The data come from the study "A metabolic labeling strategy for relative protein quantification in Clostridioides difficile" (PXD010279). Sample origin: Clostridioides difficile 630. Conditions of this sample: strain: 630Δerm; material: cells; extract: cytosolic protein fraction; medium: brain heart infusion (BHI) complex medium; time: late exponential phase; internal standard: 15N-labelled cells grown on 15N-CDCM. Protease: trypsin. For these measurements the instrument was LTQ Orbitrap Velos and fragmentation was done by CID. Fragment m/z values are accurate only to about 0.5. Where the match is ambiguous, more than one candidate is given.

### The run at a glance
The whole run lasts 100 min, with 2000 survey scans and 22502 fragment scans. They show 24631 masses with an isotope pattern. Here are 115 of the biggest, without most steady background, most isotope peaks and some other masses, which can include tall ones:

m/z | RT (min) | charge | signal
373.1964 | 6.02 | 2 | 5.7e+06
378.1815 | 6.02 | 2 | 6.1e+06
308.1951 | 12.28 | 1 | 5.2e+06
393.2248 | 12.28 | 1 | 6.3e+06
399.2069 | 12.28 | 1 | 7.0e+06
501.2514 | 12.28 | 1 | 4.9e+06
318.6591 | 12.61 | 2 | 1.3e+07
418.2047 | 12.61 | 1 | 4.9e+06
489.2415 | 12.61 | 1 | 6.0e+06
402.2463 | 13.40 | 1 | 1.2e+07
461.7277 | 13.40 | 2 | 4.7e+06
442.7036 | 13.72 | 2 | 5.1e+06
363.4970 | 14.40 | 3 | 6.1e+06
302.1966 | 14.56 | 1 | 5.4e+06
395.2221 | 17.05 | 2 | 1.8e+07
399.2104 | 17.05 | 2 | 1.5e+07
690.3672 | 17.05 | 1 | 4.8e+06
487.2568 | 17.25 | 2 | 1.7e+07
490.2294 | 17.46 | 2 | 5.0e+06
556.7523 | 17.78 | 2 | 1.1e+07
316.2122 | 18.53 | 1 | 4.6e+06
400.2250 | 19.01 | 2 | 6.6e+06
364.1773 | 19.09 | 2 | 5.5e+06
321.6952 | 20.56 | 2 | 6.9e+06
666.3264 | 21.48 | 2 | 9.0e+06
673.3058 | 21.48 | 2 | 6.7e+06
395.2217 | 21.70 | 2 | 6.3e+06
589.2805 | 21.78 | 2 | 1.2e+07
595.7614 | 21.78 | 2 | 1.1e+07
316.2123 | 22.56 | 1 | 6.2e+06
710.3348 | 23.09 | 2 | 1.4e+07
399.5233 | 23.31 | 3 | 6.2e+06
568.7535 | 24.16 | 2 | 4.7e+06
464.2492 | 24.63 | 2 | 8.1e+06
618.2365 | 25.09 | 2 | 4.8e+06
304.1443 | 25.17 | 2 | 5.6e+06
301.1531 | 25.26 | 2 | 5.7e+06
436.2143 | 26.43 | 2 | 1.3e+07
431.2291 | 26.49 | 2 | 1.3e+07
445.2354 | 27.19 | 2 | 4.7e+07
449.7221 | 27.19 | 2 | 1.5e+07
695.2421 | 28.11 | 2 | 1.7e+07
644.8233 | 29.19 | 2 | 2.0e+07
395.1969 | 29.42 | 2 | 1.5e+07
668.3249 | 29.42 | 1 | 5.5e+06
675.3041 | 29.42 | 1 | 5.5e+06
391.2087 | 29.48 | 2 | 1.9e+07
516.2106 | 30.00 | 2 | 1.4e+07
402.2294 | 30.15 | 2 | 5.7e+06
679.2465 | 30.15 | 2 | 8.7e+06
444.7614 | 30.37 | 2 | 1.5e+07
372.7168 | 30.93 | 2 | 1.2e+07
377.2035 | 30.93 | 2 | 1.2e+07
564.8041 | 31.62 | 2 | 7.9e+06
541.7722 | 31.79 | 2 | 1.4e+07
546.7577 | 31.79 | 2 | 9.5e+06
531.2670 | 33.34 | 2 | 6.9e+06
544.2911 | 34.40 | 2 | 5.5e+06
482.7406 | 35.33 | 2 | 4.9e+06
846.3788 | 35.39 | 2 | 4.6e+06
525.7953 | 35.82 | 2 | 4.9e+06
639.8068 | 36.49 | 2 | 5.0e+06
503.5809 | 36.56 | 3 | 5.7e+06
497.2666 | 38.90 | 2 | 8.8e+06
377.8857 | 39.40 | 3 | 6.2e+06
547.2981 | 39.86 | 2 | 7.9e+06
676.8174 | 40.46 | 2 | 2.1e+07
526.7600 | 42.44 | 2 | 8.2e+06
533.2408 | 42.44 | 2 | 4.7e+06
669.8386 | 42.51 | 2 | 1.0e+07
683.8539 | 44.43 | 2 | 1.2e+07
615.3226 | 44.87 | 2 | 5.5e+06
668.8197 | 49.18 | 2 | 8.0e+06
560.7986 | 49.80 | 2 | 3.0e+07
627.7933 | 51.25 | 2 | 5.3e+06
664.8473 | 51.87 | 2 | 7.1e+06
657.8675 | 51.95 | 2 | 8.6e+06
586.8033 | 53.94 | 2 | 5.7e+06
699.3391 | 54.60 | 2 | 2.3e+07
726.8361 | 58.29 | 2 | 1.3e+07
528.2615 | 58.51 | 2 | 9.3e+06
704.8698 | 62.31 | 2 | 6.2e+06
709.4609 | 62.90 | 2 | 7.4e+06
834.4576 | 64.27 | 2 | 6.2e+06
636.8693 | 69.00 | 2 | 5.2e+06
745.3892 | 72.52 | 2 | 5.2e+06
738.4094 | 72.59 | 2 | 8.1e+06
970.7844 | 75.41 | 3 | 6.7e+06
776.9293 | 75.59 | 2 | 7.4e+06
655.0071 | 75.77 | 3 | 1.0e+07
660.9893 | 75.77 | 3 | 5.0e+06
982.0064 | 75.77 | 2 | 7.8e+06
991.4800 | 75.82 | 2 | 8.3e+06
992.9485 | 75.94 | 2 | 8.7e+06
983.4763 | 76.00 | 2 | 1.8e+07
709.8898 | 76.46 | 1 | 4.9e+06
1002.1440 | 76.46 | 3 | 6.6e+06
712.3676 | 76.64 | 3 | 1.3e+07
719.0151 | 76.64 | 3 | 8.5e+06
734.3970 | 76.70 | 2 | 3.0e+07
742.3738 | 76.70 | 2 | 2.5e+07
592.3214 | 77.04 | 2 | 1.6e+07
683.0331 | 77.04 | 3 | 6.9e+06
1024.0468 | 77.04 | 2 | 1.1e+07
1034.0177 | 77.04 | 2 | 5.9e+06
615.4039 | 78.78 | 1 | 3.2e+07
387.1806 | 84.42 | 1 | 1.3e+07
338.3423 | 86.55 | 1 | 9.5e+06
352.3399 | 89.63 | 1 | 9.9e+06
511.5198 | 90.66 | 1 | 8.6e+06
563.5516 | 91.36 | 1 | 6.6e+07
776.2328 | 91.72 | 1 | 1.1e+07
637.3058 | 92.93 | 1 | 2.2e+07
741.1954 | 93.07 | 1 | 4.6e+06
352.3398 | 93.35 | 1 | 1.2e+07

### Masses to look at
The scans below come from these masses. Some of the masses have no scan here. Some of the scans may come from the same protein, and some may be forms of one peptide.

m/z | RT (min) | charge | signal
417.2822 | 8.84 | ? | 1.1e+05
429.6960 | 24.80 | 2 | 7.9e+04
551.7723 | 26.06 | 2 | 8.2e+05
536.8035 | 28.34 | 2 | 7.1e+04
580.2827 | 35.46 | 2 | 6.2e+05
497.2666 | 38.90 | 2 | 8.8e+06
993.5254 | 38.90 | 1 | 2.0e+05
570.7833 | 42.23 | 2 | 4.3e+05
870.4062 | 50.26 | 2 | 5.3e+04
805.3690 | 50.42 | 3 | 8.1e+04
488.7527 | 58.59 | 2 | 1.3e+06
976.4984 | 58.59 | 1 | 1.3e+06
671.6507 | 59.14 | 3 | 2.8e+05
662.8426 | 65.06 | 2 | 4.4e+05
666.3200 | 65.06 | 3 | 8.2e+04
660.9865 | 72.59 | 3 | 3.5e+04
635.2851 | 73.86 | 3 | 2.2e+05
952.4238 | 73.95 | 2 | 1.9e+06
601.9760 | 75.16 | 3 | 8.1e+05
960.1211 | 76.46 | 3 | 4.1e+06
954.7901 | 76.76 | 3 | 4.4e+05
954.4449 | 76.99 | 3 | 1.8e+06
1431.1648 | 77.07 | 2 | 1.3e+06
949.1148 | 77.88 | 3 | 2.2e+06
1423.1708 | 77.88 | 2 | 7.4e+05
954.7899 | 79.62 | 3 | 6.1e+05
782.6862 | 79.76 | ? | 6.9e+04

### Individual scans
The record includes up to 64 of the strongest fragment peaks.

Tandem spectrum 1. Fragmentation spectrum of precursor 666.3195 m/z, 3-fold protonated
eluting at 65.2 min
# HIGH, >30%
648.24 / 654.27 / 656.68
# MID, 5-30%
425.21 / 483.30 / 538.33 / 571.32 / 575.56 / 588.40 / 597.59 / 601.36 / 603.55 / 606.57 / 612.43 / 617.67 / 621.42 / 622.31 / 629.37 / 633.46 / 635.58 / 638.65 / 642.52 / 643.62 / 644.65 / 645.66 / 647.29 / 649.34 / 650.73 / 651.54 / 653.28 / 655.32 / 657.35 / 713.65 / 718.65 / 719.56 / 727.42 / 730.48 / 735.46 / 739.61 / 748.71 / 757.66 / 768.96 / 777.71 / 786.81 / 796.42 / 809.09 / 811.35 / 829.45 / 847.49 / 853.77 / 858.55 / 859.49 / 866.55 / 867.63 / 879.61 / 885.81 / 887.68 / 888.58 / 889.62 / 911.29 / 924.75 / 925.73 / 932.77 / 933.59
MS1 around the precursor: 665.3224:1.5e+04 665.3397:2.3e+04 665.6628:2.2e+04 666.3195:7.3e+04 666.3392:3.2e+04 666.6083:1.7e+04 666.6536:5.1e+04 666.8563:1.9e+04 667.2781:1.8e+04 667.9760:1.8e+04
Putative peptide: EKLVESVAETDEELMM(ox)K - 50% / EKLVESVAETDEELM(ox)MK - 45%
Localization is not certain.
From: Elongation factor G (fusA, Q18CF4)
Identified fragments, assuming the first:
656.68 → y11(2+)
911.29 → y7
796.42 → y6
786.81 → b14(2+)
601.36 → b11(2+)
730.48 → b13(2+)
425.21 → y3
538.33 → y4

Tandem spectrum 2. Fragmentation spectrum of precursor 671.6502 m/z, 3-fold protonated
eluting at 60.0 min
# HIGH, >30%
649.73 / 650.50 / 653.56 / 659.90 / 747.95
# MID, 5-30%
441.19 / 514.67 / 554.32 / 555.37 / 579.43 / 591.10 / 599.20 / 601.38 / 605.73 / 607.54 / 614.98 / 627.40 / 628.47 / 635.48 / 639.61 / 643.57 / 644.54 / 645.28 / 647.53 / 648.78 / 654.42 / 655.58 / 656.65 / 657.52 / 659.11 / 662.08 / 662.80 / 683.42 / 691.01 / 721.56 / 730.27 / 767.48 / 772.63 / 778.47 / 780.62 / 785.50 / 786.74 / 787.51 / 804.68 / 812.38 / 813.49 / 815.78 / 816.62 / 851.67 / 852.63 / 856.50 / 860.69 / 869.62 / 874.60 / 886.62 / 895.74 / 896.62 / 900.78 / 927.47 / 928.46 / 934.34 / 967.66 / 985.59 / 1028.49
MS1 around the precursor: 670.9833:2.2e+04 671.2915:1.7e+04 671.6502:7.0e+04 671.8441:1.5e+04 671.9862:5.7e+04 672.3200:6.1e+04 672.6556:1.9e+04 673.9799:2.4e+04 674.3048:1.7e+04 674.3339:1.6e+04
Putative peptide: EKLVESVAETDEELM(ox)M(ox)K - 99%
From: Elongation factor G (fusA, Q18CF4)
Identified fragments:
441.19 → y3
812.38 → y6
554.32 → y4
614.98 → y10(2+)
927.47 → y7
683.42 → y5
601.38 → b11(2+)
1028.49 → y8
856.50 → b8
860.69 → b15(2+)
767.48 → b7-H2O
785.50 → b7
985.59 → b9
514.67 → y8(2+)
772.63 → y13(2+)
579.43 → y9(2+)
813.49 → y6 M+1
555.37 → y4 M+1
928.46 → y7 M+1

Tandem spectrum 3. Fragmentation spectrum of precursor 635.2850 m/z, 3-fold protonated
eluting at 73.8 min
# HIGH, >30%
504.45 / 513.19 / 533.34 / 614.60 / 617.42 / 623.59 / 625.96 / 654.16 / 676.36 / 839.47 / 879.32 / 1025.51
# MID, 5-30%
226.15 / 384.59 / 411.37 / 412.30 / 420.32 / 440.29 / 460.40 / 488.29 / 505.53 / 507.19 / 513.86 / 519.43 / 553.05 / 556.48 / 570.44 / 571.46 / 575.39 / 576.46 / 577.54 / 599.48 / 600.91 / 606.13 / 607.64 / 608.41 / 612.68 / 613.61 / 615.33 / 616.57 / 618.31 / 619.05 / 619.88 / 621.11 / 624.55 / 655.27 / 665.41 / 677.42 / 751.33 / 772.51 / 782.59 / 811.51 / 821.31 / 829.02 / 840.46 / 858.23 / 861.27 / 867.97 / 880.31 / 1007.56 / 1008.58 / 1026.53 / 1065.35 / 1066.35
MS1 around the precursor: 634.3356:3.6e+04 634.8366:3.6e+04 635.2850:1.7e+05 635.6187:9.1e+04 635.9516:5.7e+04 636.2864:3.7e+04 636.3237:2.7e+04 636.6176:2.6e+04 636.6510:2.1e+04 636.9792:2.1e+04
Putative peptide: M(ox)EDDFPQWYTDVITK - 99%
From: Proline--tRNA ligase 2 (proS2, Q18CD7)
Identified fragments:
879.32 → b7 or b14(2+)
839.47 → y7
625.96 → y10(2+)
676.36 → y6
654.16 → b5
533.34 → b8(2+)
1025.51 → y8
513.19 → y8(2+)
614.60 → b9(2+)
440.29 → b7(2+)
829.02 → b13(2+)
840.46 → y7 M+1
1065.35 → b8
575.39 → y5
665.41 → b10(2+)
1026.53 → y8 M+1
655.27 → b5 M+1
677.42 → y6 M+1
460.40 → y4
751.33 → b6
772.51 → b12(2+)
1066.35 → b8 M+1
420.32 → y7(2+)
507.19 → b4
861.27 → b7-H2O
576.46 → y5 M+1
411.37 → y7-H2O(2+)

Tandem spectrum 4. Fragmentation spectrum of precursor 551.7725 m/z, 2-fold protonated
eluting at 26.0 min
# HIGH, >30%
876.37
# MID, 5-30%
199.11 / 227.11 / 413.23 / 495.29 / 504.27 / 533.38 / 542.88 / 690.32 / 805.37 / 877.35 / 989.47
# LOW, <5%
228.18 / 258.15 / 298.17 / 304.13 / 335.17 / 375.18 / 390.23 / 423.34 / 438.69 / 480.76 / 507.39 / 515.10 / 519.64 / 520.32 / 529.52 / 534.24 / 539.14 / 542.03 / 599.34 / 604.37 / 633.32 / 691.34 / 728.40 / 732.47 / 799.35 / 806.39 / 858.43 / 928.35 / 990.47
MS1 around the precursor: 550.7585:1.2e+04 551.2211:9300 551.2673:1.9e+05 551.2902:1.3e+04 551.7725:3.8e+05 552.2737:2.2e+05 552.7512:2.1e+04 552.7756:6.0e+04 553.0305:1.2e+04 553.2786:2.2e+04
Putative peptide: ILADGEEAER - 99%
From: Elongation factor G (fusA, Q18CF4)
Identified fragments:
876.37 → y8
877.35 → y8 M+1
805.37 → y7
227.11 → b2
542.88 → parent-H2O(2+)
690.32 → y6
199.11 → a2
413.23 → b4
495.29 → y9(2+)
504.27 → y4
989.47 → y9
806.39 → y7 M+1
298.17 → b3
438.69 → y8(2+)
375.18 → y3
691.34 → y6 M+1
858.43 → y8-H2O
633.32 → y5
599.34 → b6
990.47 → y9 M+1
728.40 → b7
304.13 → y2
799.35 → b8

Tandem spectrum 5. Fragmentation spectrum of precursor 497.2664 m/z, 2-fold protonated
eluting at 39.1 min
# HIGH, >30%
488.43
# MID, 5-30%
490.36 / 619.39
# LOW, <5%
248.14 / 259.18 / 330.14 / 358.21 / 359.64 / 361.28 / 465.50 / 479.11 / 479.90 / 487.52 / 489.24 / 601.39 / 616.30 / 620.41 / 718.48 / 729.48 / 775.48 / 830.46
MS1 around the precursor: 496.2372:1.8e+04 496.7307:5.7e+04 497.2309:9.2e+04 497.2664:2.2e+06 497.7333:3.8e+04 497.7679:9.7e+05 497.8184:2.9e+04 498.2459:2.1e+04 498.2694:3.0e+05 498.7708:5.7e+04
Putative peptide: QFVEEITK - 99%
From: Proline--tRNA ligase 2 (proS2, Q18CD7)
Identified fragments:
488.43 → parent-H2O(2+)
619.39 → y5
490.36 → y4
358.21 → b3-NH3
718.48 → y6
361.28 → y3
830.46 → b7-NH3
359.64 → y6(2+)
620.41 → y5 M+1
616.30 → b5-NH3
601.39 → y5-H2O
259.18 → b2-NH3

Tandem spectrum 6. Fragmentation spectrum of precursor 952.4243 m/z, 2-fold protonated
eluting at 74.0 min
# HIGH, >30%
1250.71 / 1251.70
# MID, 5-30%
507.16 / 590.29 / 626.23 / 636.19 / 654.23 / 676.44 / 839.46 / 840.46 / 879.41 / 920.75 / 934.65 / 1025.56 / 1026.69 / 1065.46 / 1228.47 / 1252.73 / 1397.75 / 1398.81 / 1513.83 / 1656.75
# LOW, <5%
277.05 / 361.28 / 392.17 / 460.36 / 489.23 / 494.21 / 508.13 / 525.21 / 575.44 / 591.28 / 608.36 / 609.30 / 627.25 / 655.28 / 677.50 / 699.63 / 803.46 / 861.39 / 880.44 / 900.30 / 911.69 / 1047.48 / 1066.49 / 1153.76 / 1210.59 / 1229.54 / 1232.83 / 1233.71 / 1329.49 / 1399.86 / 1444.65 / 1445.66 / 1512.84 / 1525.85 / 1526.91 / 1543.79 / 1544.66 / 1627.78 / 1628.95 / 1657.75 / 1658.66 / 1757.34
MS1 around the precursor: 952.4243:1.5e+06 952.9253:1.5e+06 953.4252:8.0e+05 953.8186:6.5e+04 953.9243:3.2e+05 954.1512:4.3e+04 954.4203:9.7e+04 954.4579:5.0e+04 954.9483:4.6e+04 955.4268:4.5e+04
The same neutral mass as scan 3, in a different charge state and at about the same time. The peaks in common include that scan's b4, b5, b8, y4, y5, y6, y7 and y8.
Putative peptide: M(ox)EDDFPQWYTDVITK - 99%
From: Proline--tRNA ligase 2 (proS2, Q18CD7)
Identified fragments:
1250.71 → y10
1251.70 → y10 M+1
654.23 → b5
839.46 → y7
1025.56 → y8
1397.75 → y11
626.23 → a5
507.16 → b4
1065.46 → b8
676.44 → y6
1398.81 → y11 M+1
840.46 → y7 M+1
879.41 → b7
1026.69 → y8 M+1
636.19 → b5-H2O
1228.47 → b9
1656.75 → b13
1512.84 → y12
1543.79 → b12
655.28 → b5 M+1
1229.54 → b9 M+1
361.28 → y3
1627.78 → y13
1657.75 → b13 M+1
1047.48 → b8-H2O
1544.66 → b12 M+1
575.44 → y5
1232.83 → y10-H2O
1153.76 → y9
489.23 → b4-H2O
1329.49 → b10
1444.65 → b11
460.36 → y4
392.17 → b3
1445.66 → b11 M+1
1066.49 → b8 M+1
699.63 → y11(2+)
677.50 → y6 M+1
1210.59 → b9-H2O
861.39 → b7-H2O
508.13 → b4 M+1
880.44 → b7 M+1
277.05 → b2

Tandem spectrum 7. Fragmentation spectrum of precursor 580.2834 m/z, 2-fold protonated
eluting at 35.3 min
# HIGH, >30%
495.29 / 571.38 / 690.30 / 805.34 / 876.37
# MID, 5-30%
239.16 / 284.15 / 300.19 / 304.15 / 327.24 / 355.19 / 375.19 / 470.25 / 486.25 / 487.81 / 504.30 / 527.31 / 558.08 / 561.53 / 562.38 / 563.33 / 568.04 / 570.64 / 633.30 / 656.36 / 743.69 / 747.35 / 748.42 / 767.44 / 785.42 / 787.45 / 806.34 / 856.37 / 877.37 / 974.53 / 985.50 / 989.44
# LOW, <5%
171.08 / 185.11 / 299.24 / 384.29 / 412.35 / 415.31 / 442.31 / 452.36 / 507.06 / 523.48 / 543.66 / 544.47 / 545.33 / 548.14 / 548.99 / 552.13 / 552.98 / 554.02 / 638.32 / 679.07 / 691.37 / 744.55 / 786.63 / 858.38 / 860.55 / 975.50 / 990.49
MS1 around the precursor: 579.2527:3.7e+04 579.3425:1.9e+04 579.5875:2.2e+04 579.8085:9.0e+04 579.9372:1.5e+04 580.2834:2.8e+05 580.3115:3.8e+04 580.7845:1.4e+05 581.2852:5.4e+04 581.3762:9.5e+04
Against scan 4, this peptide measures about 57.02 Da heavier. Recurring here: that scan's y3, y4, y5, y6, y7, y8, y9 and y9(2+). Shifted by that mass: scan 4's b2 to 284.15 (b3 here), b3 to 355.19 (b4 here), b4 to 470.25 (b5 here), b6 to 656.36 (b7 here), b7 to 785.42 (b8 here).
Putative peptide: GILADGEEAER - 99%
From: Elongation factor G (fusA, Q18CF4)
Identified fragments:
495.29 → y9(2+)
805.34 → y7
876.37 → y8
571.38 → parent-H2O(2+)
690.30 → y6
989.44 → y9
284.15 → b3
355.19 → b4
470.25 → b5
504.30 → y4
375.19 → y3
633.30 → y5
785.42 → b8
877.37 → y8 M+1
806.34 → y7 M+1
486.25 → y4-H2O or y9-H2O(2+)
656.36 → b7
856.37 → b9
985.50 → b10
327.24 → a4
304.15 → y2
767.44 → b8-H2O
527.31 → b6
858.38 → y8-H2O
638.32 → b7-H2O
691.37 → y6 M+1
171.08 → b2
442.31 → a5
990.49 → y9 M+1

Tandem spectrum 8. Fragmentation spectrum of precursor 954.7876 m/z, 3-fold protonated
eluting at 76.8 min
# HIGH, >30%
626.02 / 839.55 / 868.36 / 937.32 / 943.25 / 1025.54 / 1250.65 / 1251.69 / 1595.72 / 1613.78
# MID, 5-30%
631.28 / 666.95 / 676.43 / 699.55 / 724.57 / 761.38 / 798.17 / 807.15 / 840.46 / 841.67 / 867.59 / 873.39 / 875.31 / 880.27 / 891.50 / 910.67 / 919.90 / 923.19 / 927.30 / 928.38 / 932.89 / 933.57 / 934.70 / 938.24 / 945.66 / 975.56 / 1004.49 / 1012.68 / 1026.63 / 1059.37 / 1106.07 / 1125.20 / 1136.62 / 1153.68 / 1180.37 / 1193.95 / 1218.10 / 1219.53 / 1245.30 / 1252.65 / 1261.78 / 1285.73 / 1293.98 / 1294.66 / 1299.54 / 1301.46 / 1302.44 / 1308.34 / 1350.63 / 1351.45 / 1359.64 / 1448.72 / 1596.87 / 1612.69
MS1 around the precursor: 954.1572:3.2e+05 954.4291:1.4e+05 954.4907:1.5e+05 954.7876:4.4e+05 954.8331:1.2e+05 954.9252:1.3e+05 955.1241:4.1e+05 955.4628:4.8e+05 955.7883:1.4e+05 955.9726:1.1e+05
Relative to scan 6, the neutral mass is about 958.51 Da heavier. The peaks in common include that scan's y6, y7, y8, y9, y10 and y11(2+). Shifted by that mass: scan 6's b3 to 1350.63 (b11 here), b5 to 1612.69 (b13 here).
Putative peptide: QFVEEITKMEDDFPQWYTDVITK - 99%
From: Proline--tRNA ligase 2 (proS2, Q18CD7)
Identified fragments:
1250.65 → y10
626.02 → y10(2+)
1025.54 → y8
839.55 → y7
919.90 → b15(2+)
807.15 → b13(2+)
676.43 → y6
1026.63 → y8 M+1
1612.69 → b13
1012.68 → b16(2+)
1308.34 → b21(2+)
840.46 → y7 M+1
699.55 → y11(2+)
1153.68 → y9
1180.37 → y19(2+)
975.56 → b8
1350.63 → b11

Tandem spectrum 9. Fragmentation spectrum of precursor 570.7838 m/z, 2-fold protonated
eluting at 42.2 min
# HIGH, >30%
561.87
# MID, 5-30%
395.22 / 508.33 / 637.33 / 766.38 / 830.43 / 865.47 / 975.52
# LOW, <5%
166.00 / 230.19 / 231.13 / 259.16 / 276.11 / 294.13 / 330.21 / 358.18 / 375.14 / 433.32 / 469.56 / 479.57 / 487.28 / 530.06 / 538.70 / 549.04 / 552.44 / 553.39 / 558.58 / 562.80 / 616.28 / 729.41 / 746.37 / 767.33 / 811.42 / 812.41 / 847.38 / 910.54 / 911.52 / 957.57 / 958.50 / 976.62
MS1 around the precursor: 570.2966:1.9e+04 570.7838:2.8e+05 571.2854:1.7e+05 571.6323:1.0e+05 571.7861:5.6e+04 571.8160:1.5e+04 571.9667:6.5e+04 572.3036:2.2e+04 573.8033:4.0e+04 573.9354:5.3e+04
Compared with scan 5, the neutral mass is about 147.03 Da heavier. Shifted by that mass: scan 5's y3 to 508.33 (y4 here), y4 to 637.33 (y5 here), y5 to 766.38 (y6 here), y6 to 865.47 (y7 here).
Putative peptide: QFVEEITKM(ox) - 99%
From: Proline--tRNA ligase 2 (proS2, Q18CD7)
Identified fragments:
561.87 → parent-H2O(2+)
766.38 → y6
395.22 → y3
830.43 → b7-NH3
975.52 → b8
508.33 → y4
637.33 → y5
865.47 → y7
729.41 → b6-NH3
616.28 → b5-NH3
294.13 → y2
358.18 → b3-NH3
958.50 → b8-NH3
375.14 → b3
487.28 → b4-NH3
746.37 → b6
767.33 → y6 M+1
976.62 → b8 M+1

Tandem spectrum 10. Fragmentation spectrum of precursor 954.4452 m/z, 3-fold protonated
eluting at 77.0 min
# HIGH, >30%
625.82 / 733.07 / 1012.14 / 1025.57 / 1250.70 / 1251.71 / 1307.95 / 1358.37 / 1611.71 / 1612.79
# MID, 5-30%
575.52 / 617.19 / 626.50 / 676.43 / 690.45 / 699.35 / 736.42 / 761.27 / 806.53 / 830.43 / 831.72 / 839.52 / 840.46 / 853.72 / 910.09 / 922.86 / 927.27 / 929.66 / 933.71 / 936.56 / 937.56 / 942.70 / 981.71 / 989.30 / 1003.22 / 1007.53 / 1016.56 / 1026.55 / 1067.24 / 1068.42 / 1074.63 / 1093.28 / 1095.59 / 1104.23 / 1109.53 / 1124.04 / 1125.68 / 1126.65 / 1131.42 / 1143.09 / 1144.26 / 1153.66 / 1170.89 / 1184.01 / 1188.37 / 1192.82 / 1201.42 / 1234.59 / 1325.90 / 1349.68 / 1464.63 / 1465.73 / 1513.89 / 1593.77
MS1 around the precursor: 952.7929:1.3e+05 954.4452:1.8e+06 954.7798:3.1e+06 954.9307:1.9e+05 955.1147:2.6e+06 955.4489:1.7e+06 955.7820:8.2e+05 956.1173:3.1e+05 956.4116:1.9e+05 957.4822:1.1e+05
Against scan 8, the neutral mass is about 1.03 Da lighter. Recurring here: scan 8's b21(2+), y6, y7, y8, y9, y10, y10(2+) and y11(2+).
Putative peptide: (pyro)-QFVEEITKM(ox)EDDFPQWYTDVITK - 99%
From: Proline--tRNA ligase 2 (proS2, Q18CD7)
Identified fragments:
1611.71 → b13
1250.70 → y10
1012.14 → b16(2+)
625.82 → y10(2+)
1025.57 → y8
1612.79 → b13 M+1
1307.95 → b21(2+)
1358.37 → b22(2+)
733.07 → b12(2+)
1251.71 → y10 M+1
1464.63 → b12
839.52 → y7
1067.24 → y17(2+)
830.43 → b7
1465.73 → b12 M+1
699.35 → y11(2+)
1026.55 → y8 M+1
910.09 → b15-H2O(2+)
676.43 → y6
1016.56 → y16(2+)
1153.66 → y9
1144.26 → b18(2+)
1007.53 → y8-H2O or y16-H2O(2+)
1201.42 → b19(2+)
840.46 → y7 M+1
1124.04 → y18(2+)
1234.59 → b10
806.53 → b13(2+)
1188.37 → y19(2+)
575.52 → y5

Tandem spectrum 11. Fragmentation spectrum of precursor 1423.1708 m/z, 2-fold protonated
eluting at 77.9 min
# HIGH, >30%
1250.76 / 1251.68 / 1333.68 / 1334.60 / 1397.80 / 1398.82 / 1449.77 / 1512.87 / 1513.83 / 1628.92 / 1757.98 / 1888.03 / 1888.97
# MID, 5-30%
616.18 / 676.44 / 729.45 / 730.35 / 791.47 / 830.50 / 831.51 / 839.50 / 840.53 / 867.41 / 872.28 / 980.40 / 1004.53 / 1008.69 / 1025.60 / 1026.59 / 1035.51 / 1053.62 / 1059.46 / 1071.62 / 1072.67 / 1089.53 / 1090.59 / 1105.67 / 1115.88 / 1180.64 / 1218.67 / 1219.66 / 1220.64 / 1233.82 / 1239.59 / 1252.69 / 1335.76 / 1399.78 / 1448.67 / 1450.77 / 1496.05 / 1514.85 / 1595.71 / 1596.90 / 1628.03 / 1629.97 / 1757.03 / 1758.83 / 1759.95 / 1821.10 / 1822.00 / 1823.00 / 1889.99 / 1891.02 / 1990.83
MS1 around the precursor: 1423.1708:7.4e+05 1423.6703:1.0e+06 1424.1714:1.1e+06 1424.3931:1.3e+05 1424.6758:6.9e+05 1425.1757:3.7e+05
Against scan 10, the neutral mass is about 15.99 Da lighter. Shared peaks include that scan's b7, y6, y7, y8 and y10. Moved by the same mass, divided by the ion's charge: scan 10's b10 to 1218.67, b12 to 1448.67, b13 to 1595.71, y18(2+) to 1115.88.
Putative peptide: (pyro)-QFVEEITKMEDDFPQWYTDVITK - 99%
From: Proline--tRNA ligase 2 (proS2, Q18CD7)
Identified fragments:
1250.76 → y10
1251.68 → y10 M+1
1397.80 → y11
1333.68 → b11
1888.97 → y15 M+1
1334.60 → b11 M+1
1512.87 → y12
1888.03 → y15
1448.67 → b12
1218.67 → b10
830.50 → b7
1628.03 → y13
1072.67 → b9-NH3
1089.53 → b9
1595.71 → b13
1757.03 → y14
1071.62 → b9-H2O
676.44 → y6
1025.60 → y8
729.45 → b6
1090.59 → b9 M+1
839.50 → y7
831.51 → b7 M+1
1115.88 → y18(2+)
1233.82 → y10-NH3

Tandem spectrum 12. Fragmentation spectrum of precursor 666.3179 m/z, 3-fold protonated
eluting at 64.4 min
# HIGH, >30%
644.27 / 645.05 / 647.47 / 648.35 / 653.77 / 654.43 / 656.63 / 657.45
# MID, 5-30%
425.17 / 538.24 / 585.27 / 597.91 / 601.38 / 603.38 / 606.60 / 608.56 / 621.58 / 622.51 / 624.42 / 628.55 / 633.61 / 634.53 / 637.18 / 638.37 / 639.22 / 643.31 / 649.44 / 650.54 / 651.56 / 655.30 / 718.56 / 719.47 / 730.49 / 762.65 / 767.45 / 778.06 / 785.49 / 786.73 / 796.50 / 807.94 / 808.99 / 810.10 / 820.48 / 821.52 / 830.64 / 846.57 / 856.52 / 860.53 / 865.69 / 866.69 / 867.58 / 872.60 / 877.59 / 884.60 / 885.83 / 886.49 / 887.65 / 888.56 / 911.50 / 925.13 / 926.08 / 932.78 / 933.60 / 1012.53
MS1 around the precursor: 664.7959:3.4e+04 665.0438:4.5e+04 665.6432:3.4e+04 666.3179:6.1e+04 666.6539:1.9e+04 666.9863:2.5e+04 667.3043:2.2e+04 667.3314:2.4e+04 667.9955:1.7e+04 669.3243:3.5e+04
Against scan 2, this peptide measures about 16.00 Da lighter. The peaks in common include that scan's b7, b8, b11(2+) and b15(2+). Shifted by that mass: scan 2's y3 to 425.17, y4 to 538.24, y6 to 796.50, y7 to 911.50, y8 to 1012.53.
Putative peptide: EKLVESVAETDEELM(ox)MK - 70% / EKLVESVAETDEELMM(ox)K - 25%
Localization is not certain.
From: Elongation factor G (fusA, Q18CF4)
Identified fragments, assuming the first:
656.63 → y11(2+)
911.50 → y7
796.50 → y6
601.38 → b11(2+)
860.53 → b15(2+)
1012.53 → y8
538.24 → y4
425.17 → y3
785.49 → b7
730.49 → b13(2+)
856.52 → b8

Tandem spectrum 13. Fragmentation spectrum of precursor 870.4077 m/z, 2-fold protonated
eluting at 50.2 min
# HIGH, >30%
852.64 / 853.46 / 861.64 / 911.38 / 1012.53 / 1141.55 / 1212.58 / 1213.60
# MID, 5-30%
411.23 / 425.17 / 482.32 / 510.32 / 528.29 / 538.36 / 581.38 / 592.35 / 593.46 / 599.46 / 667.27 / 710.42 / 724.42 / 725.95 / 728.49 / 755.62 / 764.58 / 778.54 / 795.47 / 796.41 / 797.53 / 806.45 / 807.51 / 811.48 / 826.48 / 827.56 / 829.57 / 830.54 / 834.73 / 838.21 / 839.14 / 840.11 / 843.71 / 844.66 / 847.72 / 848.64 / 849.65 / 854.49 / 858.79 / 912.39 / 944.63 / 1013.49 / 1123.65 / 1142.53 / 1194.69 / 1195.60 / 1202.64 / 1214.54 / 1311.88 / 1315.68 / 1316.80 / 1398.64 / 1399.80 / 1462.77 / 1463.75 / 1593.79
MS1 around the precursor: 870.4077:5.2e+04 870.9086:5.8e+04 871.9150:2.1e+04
Putative peptide: LVESVAETDEELM(ox)MK - 65% / LVESVAETDEELMM(ox)K - 35%
Localization is not certain.
From: Elongation factor G (fusA, Q18CF4)
Identified fragments, assuming the first:
1212.58 → y10
1012.53 → y8
1213.60 → y10 M+1
1141.55 → y9
861.64 → parent-H2O(2+)
911.38 → y7
1142.53 → y9 M+1
510.32 → b5-H2O
1013.49 → y8 M+1
1315.68 → b12
764.58 → y13(2+)
425.17 → y3
796.41 → y6
581.38 → b6-H2O
912.39 → y7 M+1
667.27 → y5
1462.77 → b13
728.49 → b7
1398.64 → y12
710.42 → b7-H2O
1593.79 → b14
829.57 → b8
538.36 → y4
1202.64 → b11
528.29 → b5
811.48 → b8-H2O
1316.80 → b12 M+1
1463.75 → b13 M+1
778.54 → y6-H2O
599.46 → b6
1123.65 → y9-H2O
1399.80 → y12 M+1
411.23 → b4-H2O
944.63 → b9

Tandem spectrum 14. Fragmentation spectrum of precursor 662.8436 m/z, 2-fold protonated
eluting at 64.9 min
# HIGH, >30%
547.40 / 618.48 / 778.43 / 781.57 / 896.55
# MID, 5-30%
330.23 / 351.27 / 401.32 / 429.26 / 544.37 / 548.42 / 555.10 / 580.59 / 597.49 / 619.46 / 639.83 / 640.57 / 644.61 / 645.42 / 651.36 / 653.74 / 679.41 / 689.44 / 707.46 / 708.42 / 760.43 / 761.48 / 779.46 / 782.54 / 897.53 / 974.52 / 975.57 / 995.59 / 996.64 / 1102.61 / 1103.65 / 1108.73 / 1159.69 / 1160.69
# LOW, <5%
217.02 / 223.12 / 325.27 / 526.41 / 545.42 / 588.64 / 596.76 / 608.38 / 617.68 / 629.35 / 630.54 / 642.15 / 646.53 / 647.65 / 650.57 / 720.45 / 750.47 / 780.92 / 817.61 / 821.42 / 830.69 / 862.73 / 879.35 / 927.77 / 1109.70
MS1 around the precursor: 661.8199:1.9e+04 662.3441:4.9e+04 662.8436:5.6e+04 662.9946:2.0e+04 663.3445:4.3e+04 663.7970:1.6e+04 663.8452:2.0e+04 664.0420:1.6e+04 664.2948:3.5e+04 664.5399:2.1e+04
Putative peptide: TDLVDYAPVKGF - 99%
From: Proline--tRNA ligase 2 (proS2, Q18CD7)
Identified fragments:
547.40 → y5
896.55 → y8
778.43 → b7
618.48 → y6
781.57 → y7
897.53 → y8 M+1
995.59 → y9
548.42 → y5 M+1
707.46 → b6
760.43 → b7-H2O
330.23 → b3
779.46 → b7 M+1
974.52 → b9
429.26 → b4
351.27 → y3
544.37 → b5
619.46 → y6 M+1
1102.61 → b10
996.64 → y9 M+1
653.74 → parent-H2O(2+)
1108.73 → y10
555.10 → y10(2+)
1159.69 → b11
782.54 → y7 M+1
401.32 → a4
1103.65 → b10 M+1
975.57 → b9 M+1
689.44 → b6-H2O
679.41 → a6
761.48 → b7-H2O M+1
708.42 → b6 M+1
1160.69 → b11 M+1
1109.70 → y10 M+1
526.41 → b5-H2O
750.47 → a7
545.42 → b5 M+1
223.12 → y2
217.02 → b2

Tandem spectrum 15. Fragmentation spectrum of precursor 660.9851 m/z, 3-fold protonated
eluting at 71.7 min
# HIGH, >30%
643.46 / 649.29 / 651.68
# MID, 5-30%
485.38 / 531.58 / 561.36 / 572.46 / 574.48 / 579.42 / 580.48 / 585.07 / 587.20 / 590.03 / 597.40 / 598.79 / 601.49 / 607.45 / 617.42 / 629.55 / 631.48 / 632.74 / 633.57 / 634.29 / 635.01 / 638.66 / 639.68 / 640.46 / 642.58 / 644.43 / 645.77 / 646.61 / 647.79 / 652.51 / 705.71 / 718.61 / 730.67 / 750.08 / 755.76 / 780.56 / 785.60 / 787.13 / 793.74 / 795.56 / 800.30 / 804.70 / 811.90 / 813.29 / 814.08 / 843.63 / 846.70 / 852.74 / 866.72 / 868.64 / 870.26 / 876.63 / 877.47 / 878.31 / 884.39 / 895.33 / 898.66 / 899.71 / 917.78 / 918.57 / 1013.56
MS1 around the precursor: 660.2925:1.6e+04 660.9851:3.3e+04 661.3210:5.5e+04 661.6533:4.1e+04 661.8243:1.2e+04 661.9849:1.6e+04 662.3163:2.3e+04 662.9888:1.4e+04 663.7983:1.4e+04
Relative to scan 2, the neutral mass is about 32.00 Da lighter. Recurring here: that scan's b7 and b11(2+). Moved by the same mass: that scan's y5 to 651.68, y6 to 780.56.
Putative peptide: EKLVESVAETDEELMMK - 85% / something unlisted - 15%
From: Elongation factor G (fusA, Q18CF4)
Identified fragments:
651.68 → y5
787.13 → b14(2+)
780.56 → y6
852.74 → b15(2+)
730.67 → b13(2+)
601.49 → b11(2+)
785.60 → b7

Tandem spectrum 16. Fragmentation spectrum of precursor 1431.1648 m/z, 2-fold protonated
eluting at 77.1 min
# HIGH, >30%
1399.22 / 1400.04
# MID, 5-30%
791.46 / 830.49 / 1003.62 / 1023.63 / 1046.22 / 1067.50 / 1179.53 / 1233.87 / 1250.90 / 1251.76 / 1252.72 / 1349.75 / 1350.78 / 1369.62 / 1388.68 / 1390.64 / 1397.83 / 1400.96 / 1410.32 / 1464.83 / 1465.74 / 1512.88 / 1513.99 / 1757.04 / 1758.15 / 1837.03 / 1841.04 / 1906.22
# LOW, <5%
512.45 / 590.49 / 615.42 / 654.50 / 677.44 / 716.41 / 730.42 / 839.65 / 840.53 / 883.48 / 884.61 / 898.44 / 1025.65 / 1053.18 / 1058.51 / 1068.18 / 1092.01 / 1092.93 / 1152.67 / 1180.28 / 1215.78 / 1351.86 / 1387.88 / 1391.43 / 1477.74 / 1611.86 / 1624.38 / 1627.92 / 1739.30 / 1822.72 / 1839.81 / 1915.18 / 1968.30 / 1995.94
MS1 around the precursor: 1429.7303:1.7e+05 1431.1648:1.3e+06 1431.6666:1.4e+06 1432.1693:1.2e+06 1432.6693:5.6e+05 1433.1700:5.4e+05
Same neutral mass as scan 10, at another charge and at about the same time. Shared peaks include that scan's b7, b12, b13, y7, y8 and y10.
Putative peptide: (pyro)-QFVEEITKM(ox)EDDFPQWYTDVITK - 90%
From: Proline--tRNA ligase 2 (proS2, Q18CD7)
Identified fragments:
1397.83 → y11
1250.90 → y10
1464.83 → b12
1349.75 → b11
1251.76 → y10 M+1
830.49 → b7
1465.74 → b12 M+1
1512.88 → y12
1837.03 → b15
1757.04 → y14
1233.87 → y10-NH3
1758.15 → y14 M+1
1627.92 → y13
1025.65 → y8
839.65 → y7
1611.86 → b13

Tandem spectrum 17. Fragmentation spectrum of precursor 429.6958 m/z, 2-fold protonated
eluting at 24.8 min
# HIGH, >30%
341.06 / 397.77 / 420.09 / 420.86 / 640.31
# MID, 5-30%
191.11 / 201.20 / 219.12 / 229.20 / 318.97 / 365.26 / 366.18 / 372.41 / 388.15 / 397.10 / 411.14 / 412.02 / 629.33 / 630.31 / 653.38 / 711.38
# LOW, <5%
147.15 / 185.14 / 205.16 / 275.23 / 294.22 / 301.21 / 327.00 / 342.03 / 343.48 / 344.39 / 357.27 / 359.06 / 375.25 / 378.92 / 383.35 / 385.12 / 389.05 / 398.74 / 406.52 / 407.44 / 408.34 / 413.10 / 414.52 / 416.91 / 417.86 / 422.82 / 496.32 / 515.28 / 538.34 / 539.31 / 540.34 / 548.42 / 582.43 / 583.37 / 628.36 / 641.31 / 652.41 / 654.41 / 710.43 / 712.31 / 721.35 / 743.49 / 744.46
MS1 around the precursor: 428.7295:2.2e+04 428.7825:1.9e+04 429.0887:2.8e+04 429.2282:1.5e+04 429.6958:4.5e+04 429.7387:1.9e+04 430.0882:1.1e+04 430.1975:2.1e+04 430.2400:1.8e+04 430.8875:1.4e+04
Putative peptide: M(ox)AGSMAFK - 90%
From: Elongation factor G (fusA, Q18CF4)
Identified fragments:
640.31 → y6
365.26 → y3
201.20 → b2-H2O
191.11 → a2
711.38 → y7
219.12 → b2
583.37 → y5
294.22 → y2
147.15 → y1
641.31 → y6 M+1
496.32 → y4

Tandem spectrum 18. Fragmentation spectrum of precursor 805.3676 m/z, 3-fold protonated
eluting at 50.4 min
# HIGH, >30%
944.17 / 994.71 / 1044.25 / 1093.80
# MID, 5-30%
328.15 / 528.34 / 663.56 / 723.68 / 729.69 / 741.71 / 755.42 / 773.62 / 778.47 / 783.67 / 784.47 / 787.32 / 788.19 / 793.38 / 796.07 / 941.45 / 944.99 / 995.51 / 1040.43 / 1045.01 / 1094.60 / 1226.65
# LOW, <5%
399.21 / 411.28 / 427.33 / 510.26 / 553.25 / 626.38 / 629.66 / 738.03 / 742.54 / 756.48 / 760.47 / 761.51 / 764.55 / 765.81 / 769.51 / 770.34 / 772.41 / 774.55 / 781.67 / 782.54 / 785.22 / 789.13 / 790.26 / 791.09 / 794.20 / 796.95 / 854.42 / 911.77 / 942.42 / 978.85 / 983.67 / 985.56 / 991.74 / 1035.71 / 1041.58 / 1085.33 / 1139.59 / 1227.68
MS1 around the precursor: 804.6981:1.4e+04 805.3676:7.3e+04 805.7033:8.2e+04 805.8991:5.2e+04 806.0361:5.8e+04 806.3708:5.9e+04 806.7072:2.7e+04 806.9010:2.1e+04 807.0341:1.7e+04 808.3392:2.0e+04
Putative peptide: VEVVTPEDYM(ox)GDVM(ox)GDLNSRR - 90%
From: Elongation factor G (fusA, Q18CF4)
Identified fragments:
944.17 → y16(2+)
994.71 → y17(2+)
1044.25 → y18(2+)
1093.80 → y19(2+)
729.69 → y19(3+)
773.62 → y13(2+)
723.68 → y19-H2O(3+) or y19-NH3(3+)
528.34 → b5
328.15 → b3
427.33 → b4
760.47 → y6

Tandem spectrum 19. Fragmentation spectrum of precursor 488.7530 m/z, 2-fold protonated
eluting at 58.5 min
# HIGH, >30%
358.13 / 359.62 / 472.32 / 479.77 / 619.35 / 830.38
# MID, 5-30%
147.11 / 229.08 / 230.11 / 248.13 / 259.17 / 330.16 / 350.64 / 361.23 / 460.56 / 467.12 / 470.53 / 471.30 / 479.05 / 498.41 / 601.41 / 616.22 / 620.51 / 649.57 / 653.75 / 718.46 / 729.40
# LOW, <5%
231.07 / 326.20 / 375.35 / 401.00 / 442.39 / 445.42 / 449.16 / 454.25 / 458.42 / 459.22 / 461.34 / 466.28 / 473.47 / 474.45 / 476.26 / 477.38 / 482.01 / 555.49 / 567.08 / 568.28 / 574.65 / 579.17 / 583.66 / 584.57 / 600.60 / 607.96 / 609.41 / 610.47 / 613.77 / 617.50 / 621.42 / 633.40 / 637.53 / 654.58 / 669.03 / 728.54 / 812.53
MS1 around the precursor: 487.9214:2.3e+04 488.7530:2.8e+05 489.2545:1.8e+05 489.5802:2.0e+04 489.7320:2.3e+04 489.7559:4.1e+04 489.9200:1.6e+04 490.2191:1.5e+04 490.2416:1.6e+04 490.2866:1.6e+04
Relative to scan 5, the neutral mass is about 17.03 Da lighter. Recurring here: that scan's y3, y5, y6 and y6(2+).
Putative peptide: (pyro)-QFVEEITK - 99%
From: Proline--tRNA ligase 2 (proS2, Q18CD7)
Identified fragments:
619.35 → y5
358.13 → b3
830.38 → b7
479.77 → parent-H2O(2+)
359.62 → y6(2+)
729.40 → b6
361.23 → y3
248.13 → y2
616.22 → b5
330.16 → a3
718.46 → y6
620.51 → y5 M+1
259.17 → b2
147.11 → y1
459.22 → a4

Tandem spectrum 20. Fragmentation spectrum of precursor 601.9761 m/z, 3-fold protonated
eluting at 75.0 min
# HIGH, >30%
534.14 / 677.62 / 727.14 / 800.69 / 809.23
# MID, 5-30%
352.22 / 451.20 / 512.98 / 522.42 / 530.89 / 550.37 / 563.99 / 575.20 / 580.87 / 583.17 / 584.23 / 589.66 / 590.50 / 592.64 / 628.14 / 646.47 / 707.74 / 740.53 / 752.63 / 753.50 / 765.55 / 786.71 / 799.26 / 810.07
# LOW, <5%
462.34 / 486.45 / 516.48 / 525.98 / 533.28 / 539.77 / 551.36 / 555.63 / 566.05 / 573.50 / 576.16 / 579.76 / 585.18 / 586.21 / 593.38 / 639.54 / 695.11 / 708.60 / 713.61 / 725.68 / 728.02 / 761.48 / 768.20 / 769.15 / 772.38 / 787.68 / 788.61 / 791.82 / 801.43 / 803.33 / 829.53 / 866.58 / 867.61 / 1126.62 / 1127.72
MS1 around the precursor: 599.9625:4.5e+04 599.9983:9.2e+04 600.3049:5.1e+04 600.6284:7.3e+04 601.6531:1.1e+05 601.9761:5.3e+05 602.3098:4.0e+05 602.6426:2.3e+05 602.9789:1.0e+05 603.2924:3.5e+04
Putative peptide: GFM(ox)VVKPYGYALWEK - 99%
From: Proline--tRNA ligase 2 (proS2, Q18CD7)
Identified fragments:
800.69 → y13(2+)
727.14 → y12(2+)
534.14 → y13(3+)
809.23 → y6
677.62 → y11(2+)
628.14 → y10(2+)
563.99 → y9(2+)
810.07 → y6 M+1
550.37 → b5
646.47 → y5
575.20 → y4
352.22 → b3
583.17 → y14(3+)
451.20 → b4
866.58 → y7
1126.62 → y9
462.34 → y3
576.16 → y4 M+1
829.53 → b14(2+)
1127.72 → y9 M+1
551.36 → b5 M+1
867.61 → y7 M+1

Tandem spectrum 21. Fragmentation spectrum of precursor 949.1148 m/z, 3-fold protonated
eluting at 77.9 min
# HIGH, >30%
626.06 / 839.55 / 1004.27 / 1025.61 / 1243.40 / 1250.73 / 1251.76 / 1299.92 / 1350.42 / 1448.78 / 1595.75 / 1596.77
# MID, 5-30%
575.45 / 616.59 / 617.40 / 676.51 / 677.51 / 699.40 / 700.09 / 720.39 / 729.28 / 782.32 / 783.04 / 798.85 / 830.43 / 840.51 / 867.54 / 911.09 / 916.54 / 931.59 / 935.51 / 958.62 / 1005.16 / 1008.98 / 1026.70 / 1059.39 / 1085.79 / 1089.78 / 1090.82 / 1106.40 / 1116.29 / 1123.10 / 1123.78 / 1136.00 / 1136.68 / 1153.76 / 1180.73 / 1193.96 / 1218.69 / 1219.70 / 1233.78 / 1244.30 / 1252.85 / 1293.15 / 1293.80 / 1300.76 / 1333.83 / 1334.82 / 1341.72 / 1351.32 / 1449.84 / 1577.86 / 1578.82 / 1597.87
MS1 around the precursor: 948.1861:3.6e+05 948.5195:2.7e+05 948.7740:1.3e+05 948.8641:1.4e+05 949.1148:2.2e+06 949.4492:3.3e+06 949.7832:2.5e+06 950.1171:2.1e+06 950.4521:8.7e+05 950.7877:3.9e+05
Same neutral mass as scan 11, in a different charge state and at about the same time. The peaks in common include that scan's b10, b11, b12, b13, y6, y7, y8 and y10.
Putative peptide: (pyro)-QFVEEITKMEDDFPQWYTDVITK - 99%
From: Proline--tRNA ligase 2 (proS2, Q18CD7)
Identified fragments:
1350.42 → b22(2+)
626.06 → y10(2+)
1595.75 → b13
1250.73 → y10
1025.61 → y8
1299.92 → b21(2+)
1243.40 → b20(2+)
1004.27 → b16(2+)
839.55 → y7
1596.77 → b13 M+1
1448.78 → b12
1251.76 → y10 M+1
1218.69 → b10
840.51 → y7 M+1
1449.84 → b12 M+1
1026.70 → y8 M+1
1085.79 → b17(2+)
1059.39 → y17(2+)
830.43 → b7 or y20(3+)
676.51 → y6
699.40 → y11(2+)
1153.76 → y9
1219.70 → b10 M+1
1136.00 → b18(2+)
911.09 → b15(2+)
575.45 → y5
958.62 → b8
935.51 → y15-H2O(2+)
1193.96 → b19(2+)
1577.86 → b13-H2O
1578.82 → b13-H2O M+1
1333.83 → b11
677.51 → y6 M+1

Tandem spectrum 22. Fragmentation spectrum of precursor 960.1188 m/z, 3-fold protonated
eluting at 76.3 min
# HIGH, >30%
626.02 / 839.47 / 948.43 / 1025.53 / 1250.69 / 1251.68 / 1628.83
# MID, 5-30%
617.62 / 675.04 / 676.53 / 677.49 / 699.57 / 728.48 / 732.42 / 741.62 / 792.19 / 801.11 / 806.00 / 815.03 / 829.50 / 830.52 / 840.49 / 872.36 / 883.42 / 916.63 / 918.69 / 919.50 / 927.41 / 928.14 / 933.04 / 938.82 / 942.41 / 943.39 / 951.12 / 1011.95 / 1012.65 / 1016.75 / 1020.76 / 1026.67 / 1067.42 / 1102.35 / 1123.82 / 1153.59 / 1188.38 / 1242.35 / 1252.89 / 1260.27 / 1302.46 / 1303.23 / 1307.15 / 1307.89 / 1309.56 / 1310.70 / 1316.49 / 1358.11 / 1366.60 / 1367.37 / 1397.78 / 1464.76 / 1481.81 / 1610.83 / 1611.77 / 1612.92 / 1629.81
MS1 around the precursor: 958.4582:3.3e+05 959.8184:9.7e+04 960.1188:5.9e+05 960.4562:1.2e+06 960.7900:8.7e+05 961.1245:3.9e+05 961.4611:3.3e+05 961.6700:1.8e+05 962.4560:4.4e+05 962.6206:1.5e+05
Relative to scan 8, the neutral mass is about 15.99 Da heavier. Shared peaks include scan 8's y6, y7, y8, y9, y10, y10(2+) and y11(2+). Shifted by that mass, divided by the ion's charge: that scan's b13 to 1628.83, b13(2+) to 815.03, b15(2+) to 927.41, b16(2+) to 1020.76, b21(2+) to 1316.49.
Putative peptide: QFVEEITKM(ox)EDDFPQWYTDVITK - 99%
From: Proline--tRNA ligase 2 (proS2, Q18CD7)
Identified fragments:
1250.69 → y10
626.02 → y10(2+)
1025.53 → y8
839.47 → y7
1628.83 → b13
1020.76 → b16(2+)
815.03 → b13(2+)
1302.46 → y21(2+)
1067.42 → y17(2+)
1026.67 → y8 M+1
1611.77 → b13-NH3
741.62 → b12(2+)
1629.81 → b13 M+1
1011.95 → b16-NH3(2+) or b16-H2O(2+)
676.53 → y6
1153.59 → y9
732.42 → b12-H2O(2+)
1188.38 → y19(2+)
699.57 → y11(2+)
927.41 → b15(2+)
1316.49 → b21(2+)
1612.92 → b13-NH3 M+1
918.69 → b15-H2O(2+)
1016.75 → y16(2+)
675.04 → b11-H2O(2+)
1123.82 → y18(2+)
829.50 → b7-H2O or y20-H2O(3+)
1397.78 → y11
1481.81 → b12
840.49 → y7 M+1
677.49 → y6 M+1
728.48 → b6-H2O
1307.15 → b21-H2O(2+)

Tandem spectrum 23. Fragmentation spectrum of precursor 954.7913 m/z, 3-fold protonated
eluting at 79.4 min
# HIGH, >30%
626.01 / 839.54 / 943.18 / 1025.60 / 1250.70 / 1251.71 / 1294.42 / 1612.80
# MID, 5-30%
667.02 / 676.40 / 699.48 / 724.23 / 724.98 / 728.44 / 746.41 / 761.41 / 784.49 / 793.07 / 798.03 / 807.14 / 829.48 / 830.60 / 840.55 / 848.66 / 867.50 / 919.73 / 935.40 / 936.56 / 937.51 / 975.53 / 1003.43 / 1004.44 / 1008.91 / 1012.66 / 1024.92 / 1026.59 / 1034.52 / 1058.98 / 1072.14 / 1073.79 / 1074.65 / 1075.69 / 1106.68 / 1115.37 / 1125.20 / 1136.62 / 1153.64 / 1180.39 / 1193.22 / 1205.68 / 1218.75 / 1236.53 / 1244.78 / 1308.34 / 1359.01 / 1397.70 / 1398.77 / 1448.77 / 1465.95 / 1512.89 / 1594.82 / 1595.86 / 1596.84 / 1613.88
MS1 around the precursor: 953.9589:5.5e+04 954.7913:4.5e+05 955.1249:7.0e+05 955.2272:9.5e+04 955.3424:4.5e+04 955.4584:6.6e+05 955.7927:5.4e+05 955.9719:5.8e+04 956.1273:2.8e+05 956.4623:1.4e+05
Same precursor as scan 8, but 3 min later. Shared peaks include that scan's y6, y7, y8, y9, y10, y10(2+), y11(2+) and y19(2+).
Putative peptide: QFVEEITKMEDDFPQWYTDVITK - 99%
From: Proline--tRNA ligase 2 (proS2, Q18CD7)
Identified fragments:
626.01 → y10(2+)
1250.70 → y10
1294.42 → y21(2+)
839.54 → y7
1025.60 → y8
1612.80 → b13
798.03 → b13-H2O(2+)
1244.78 → y20(2+)
1180.39 → y19(2+)
1613.88 → b13 M+1
676.40 → y6
807.14 → b13(2+)
1026.59 → y8 M+1
840.55 → y7 M+1
1012.66 → b16(2+)
1058.98 → y17(2+)
699.48 → y11(2+)
1153.64 → y9
1193.22 → b19-H2O(2+)
1512.89 → y12
1308.34 → b21(2+)
746.41 → b6
975.53 → b8
728.44 → b6-H2O
919.73 → b15(2+)
1397.70 → y11
1136.62 → y9-NH3
829.48 → b7-H2O
1106.68 → b9

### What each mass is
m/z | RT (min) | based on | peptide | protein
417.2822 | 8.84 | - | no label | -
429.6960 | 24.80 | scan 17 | M(ox)AGSMAFK | fusA
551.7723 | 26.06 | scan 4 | ILADGEEAER | fusA
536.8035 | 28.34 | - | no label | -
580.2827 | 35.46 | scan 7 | GILADGEEAER | fusA
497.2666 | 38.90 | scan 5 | QFVEEITK | proS2
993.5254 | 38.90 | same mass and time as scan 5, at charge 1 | QFVEEITK | proS2
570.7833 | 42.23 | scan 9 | QFVEEITKM(ox) | proS2
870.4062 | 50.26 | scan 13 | LVESVAETDEELM(ox)MK (site uncertain) | fusA
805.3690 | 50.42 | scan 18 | VEVVTPEDYM(ox)GDVM(ox)GDLNSRR | fusA
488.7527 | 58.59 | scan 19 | (pyro)-QFVEEITK | proS2
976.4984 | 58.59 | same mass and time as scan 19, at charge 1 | (pyro)-QFVEEITK | proS2
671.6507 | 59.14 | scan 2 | EKLVESVAETDEELM(ox)M(ox)K | fusA
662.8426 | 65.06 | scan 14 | TDLVDYAPVKGF | proS2
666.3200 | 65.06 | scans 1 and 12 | EKLVESVAETDEELM(ox)MK (site uncertain) | fusA
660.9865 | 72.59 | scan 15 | EKLVESVAETDEELMMK | fusA
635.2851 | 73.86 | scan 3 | M(ox)EDDFPQWYTDVITK | proS2
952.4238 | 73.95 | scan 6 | M(ox)EDDFPQWYTDVITK | proS2
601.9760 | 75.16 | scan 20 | GFM(ox)VVKPYGYALWEK | proS2
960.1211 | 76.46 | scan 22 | QFVEEITKM(ox)EDDFPQWYTDVITK | proS2
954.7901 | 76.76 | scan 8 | QFVEEITKMEDDFPQWYTDVITK | proS2
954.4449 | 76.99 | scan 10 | (pyro)-QFVEEITKM(ox)EDDFPQWYTDVITK | proS2
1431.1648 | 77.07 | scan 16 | (pyro)-QFVEEITKM(ox)EDDFPQWYTDVITK | proS2
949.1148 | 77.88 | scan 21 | (pyro)-QFVEEITKMEDDFPQWYTDVITK | proS2
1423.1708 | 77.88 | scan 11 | (pyro)-QFVEEITKMEDDFPQWYTDVITK | proS2
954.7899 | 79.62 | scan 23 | QFVEEITKMEDDFPQWYTDVITK | proS2
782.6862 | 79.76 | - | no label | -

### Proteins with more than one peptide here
- Scans 1, 2, 4, 7, 12, 13, 15, 17 and 18: 6 peptides of Elongation factor G (fusA, Q18CF4). These scans cover residues 212-228, 289-299, 581-588 and 605-625 of its 688 residues.
- Scans 3, 5, 6, 8, 9, 10, 11, 14, 16, 19, 20, 21, 22 and 23: 6 peptides of Proline--tRNA ligase 2 (proS2, Q18CD7). These scans cover residues 7-54 of its 481 residues.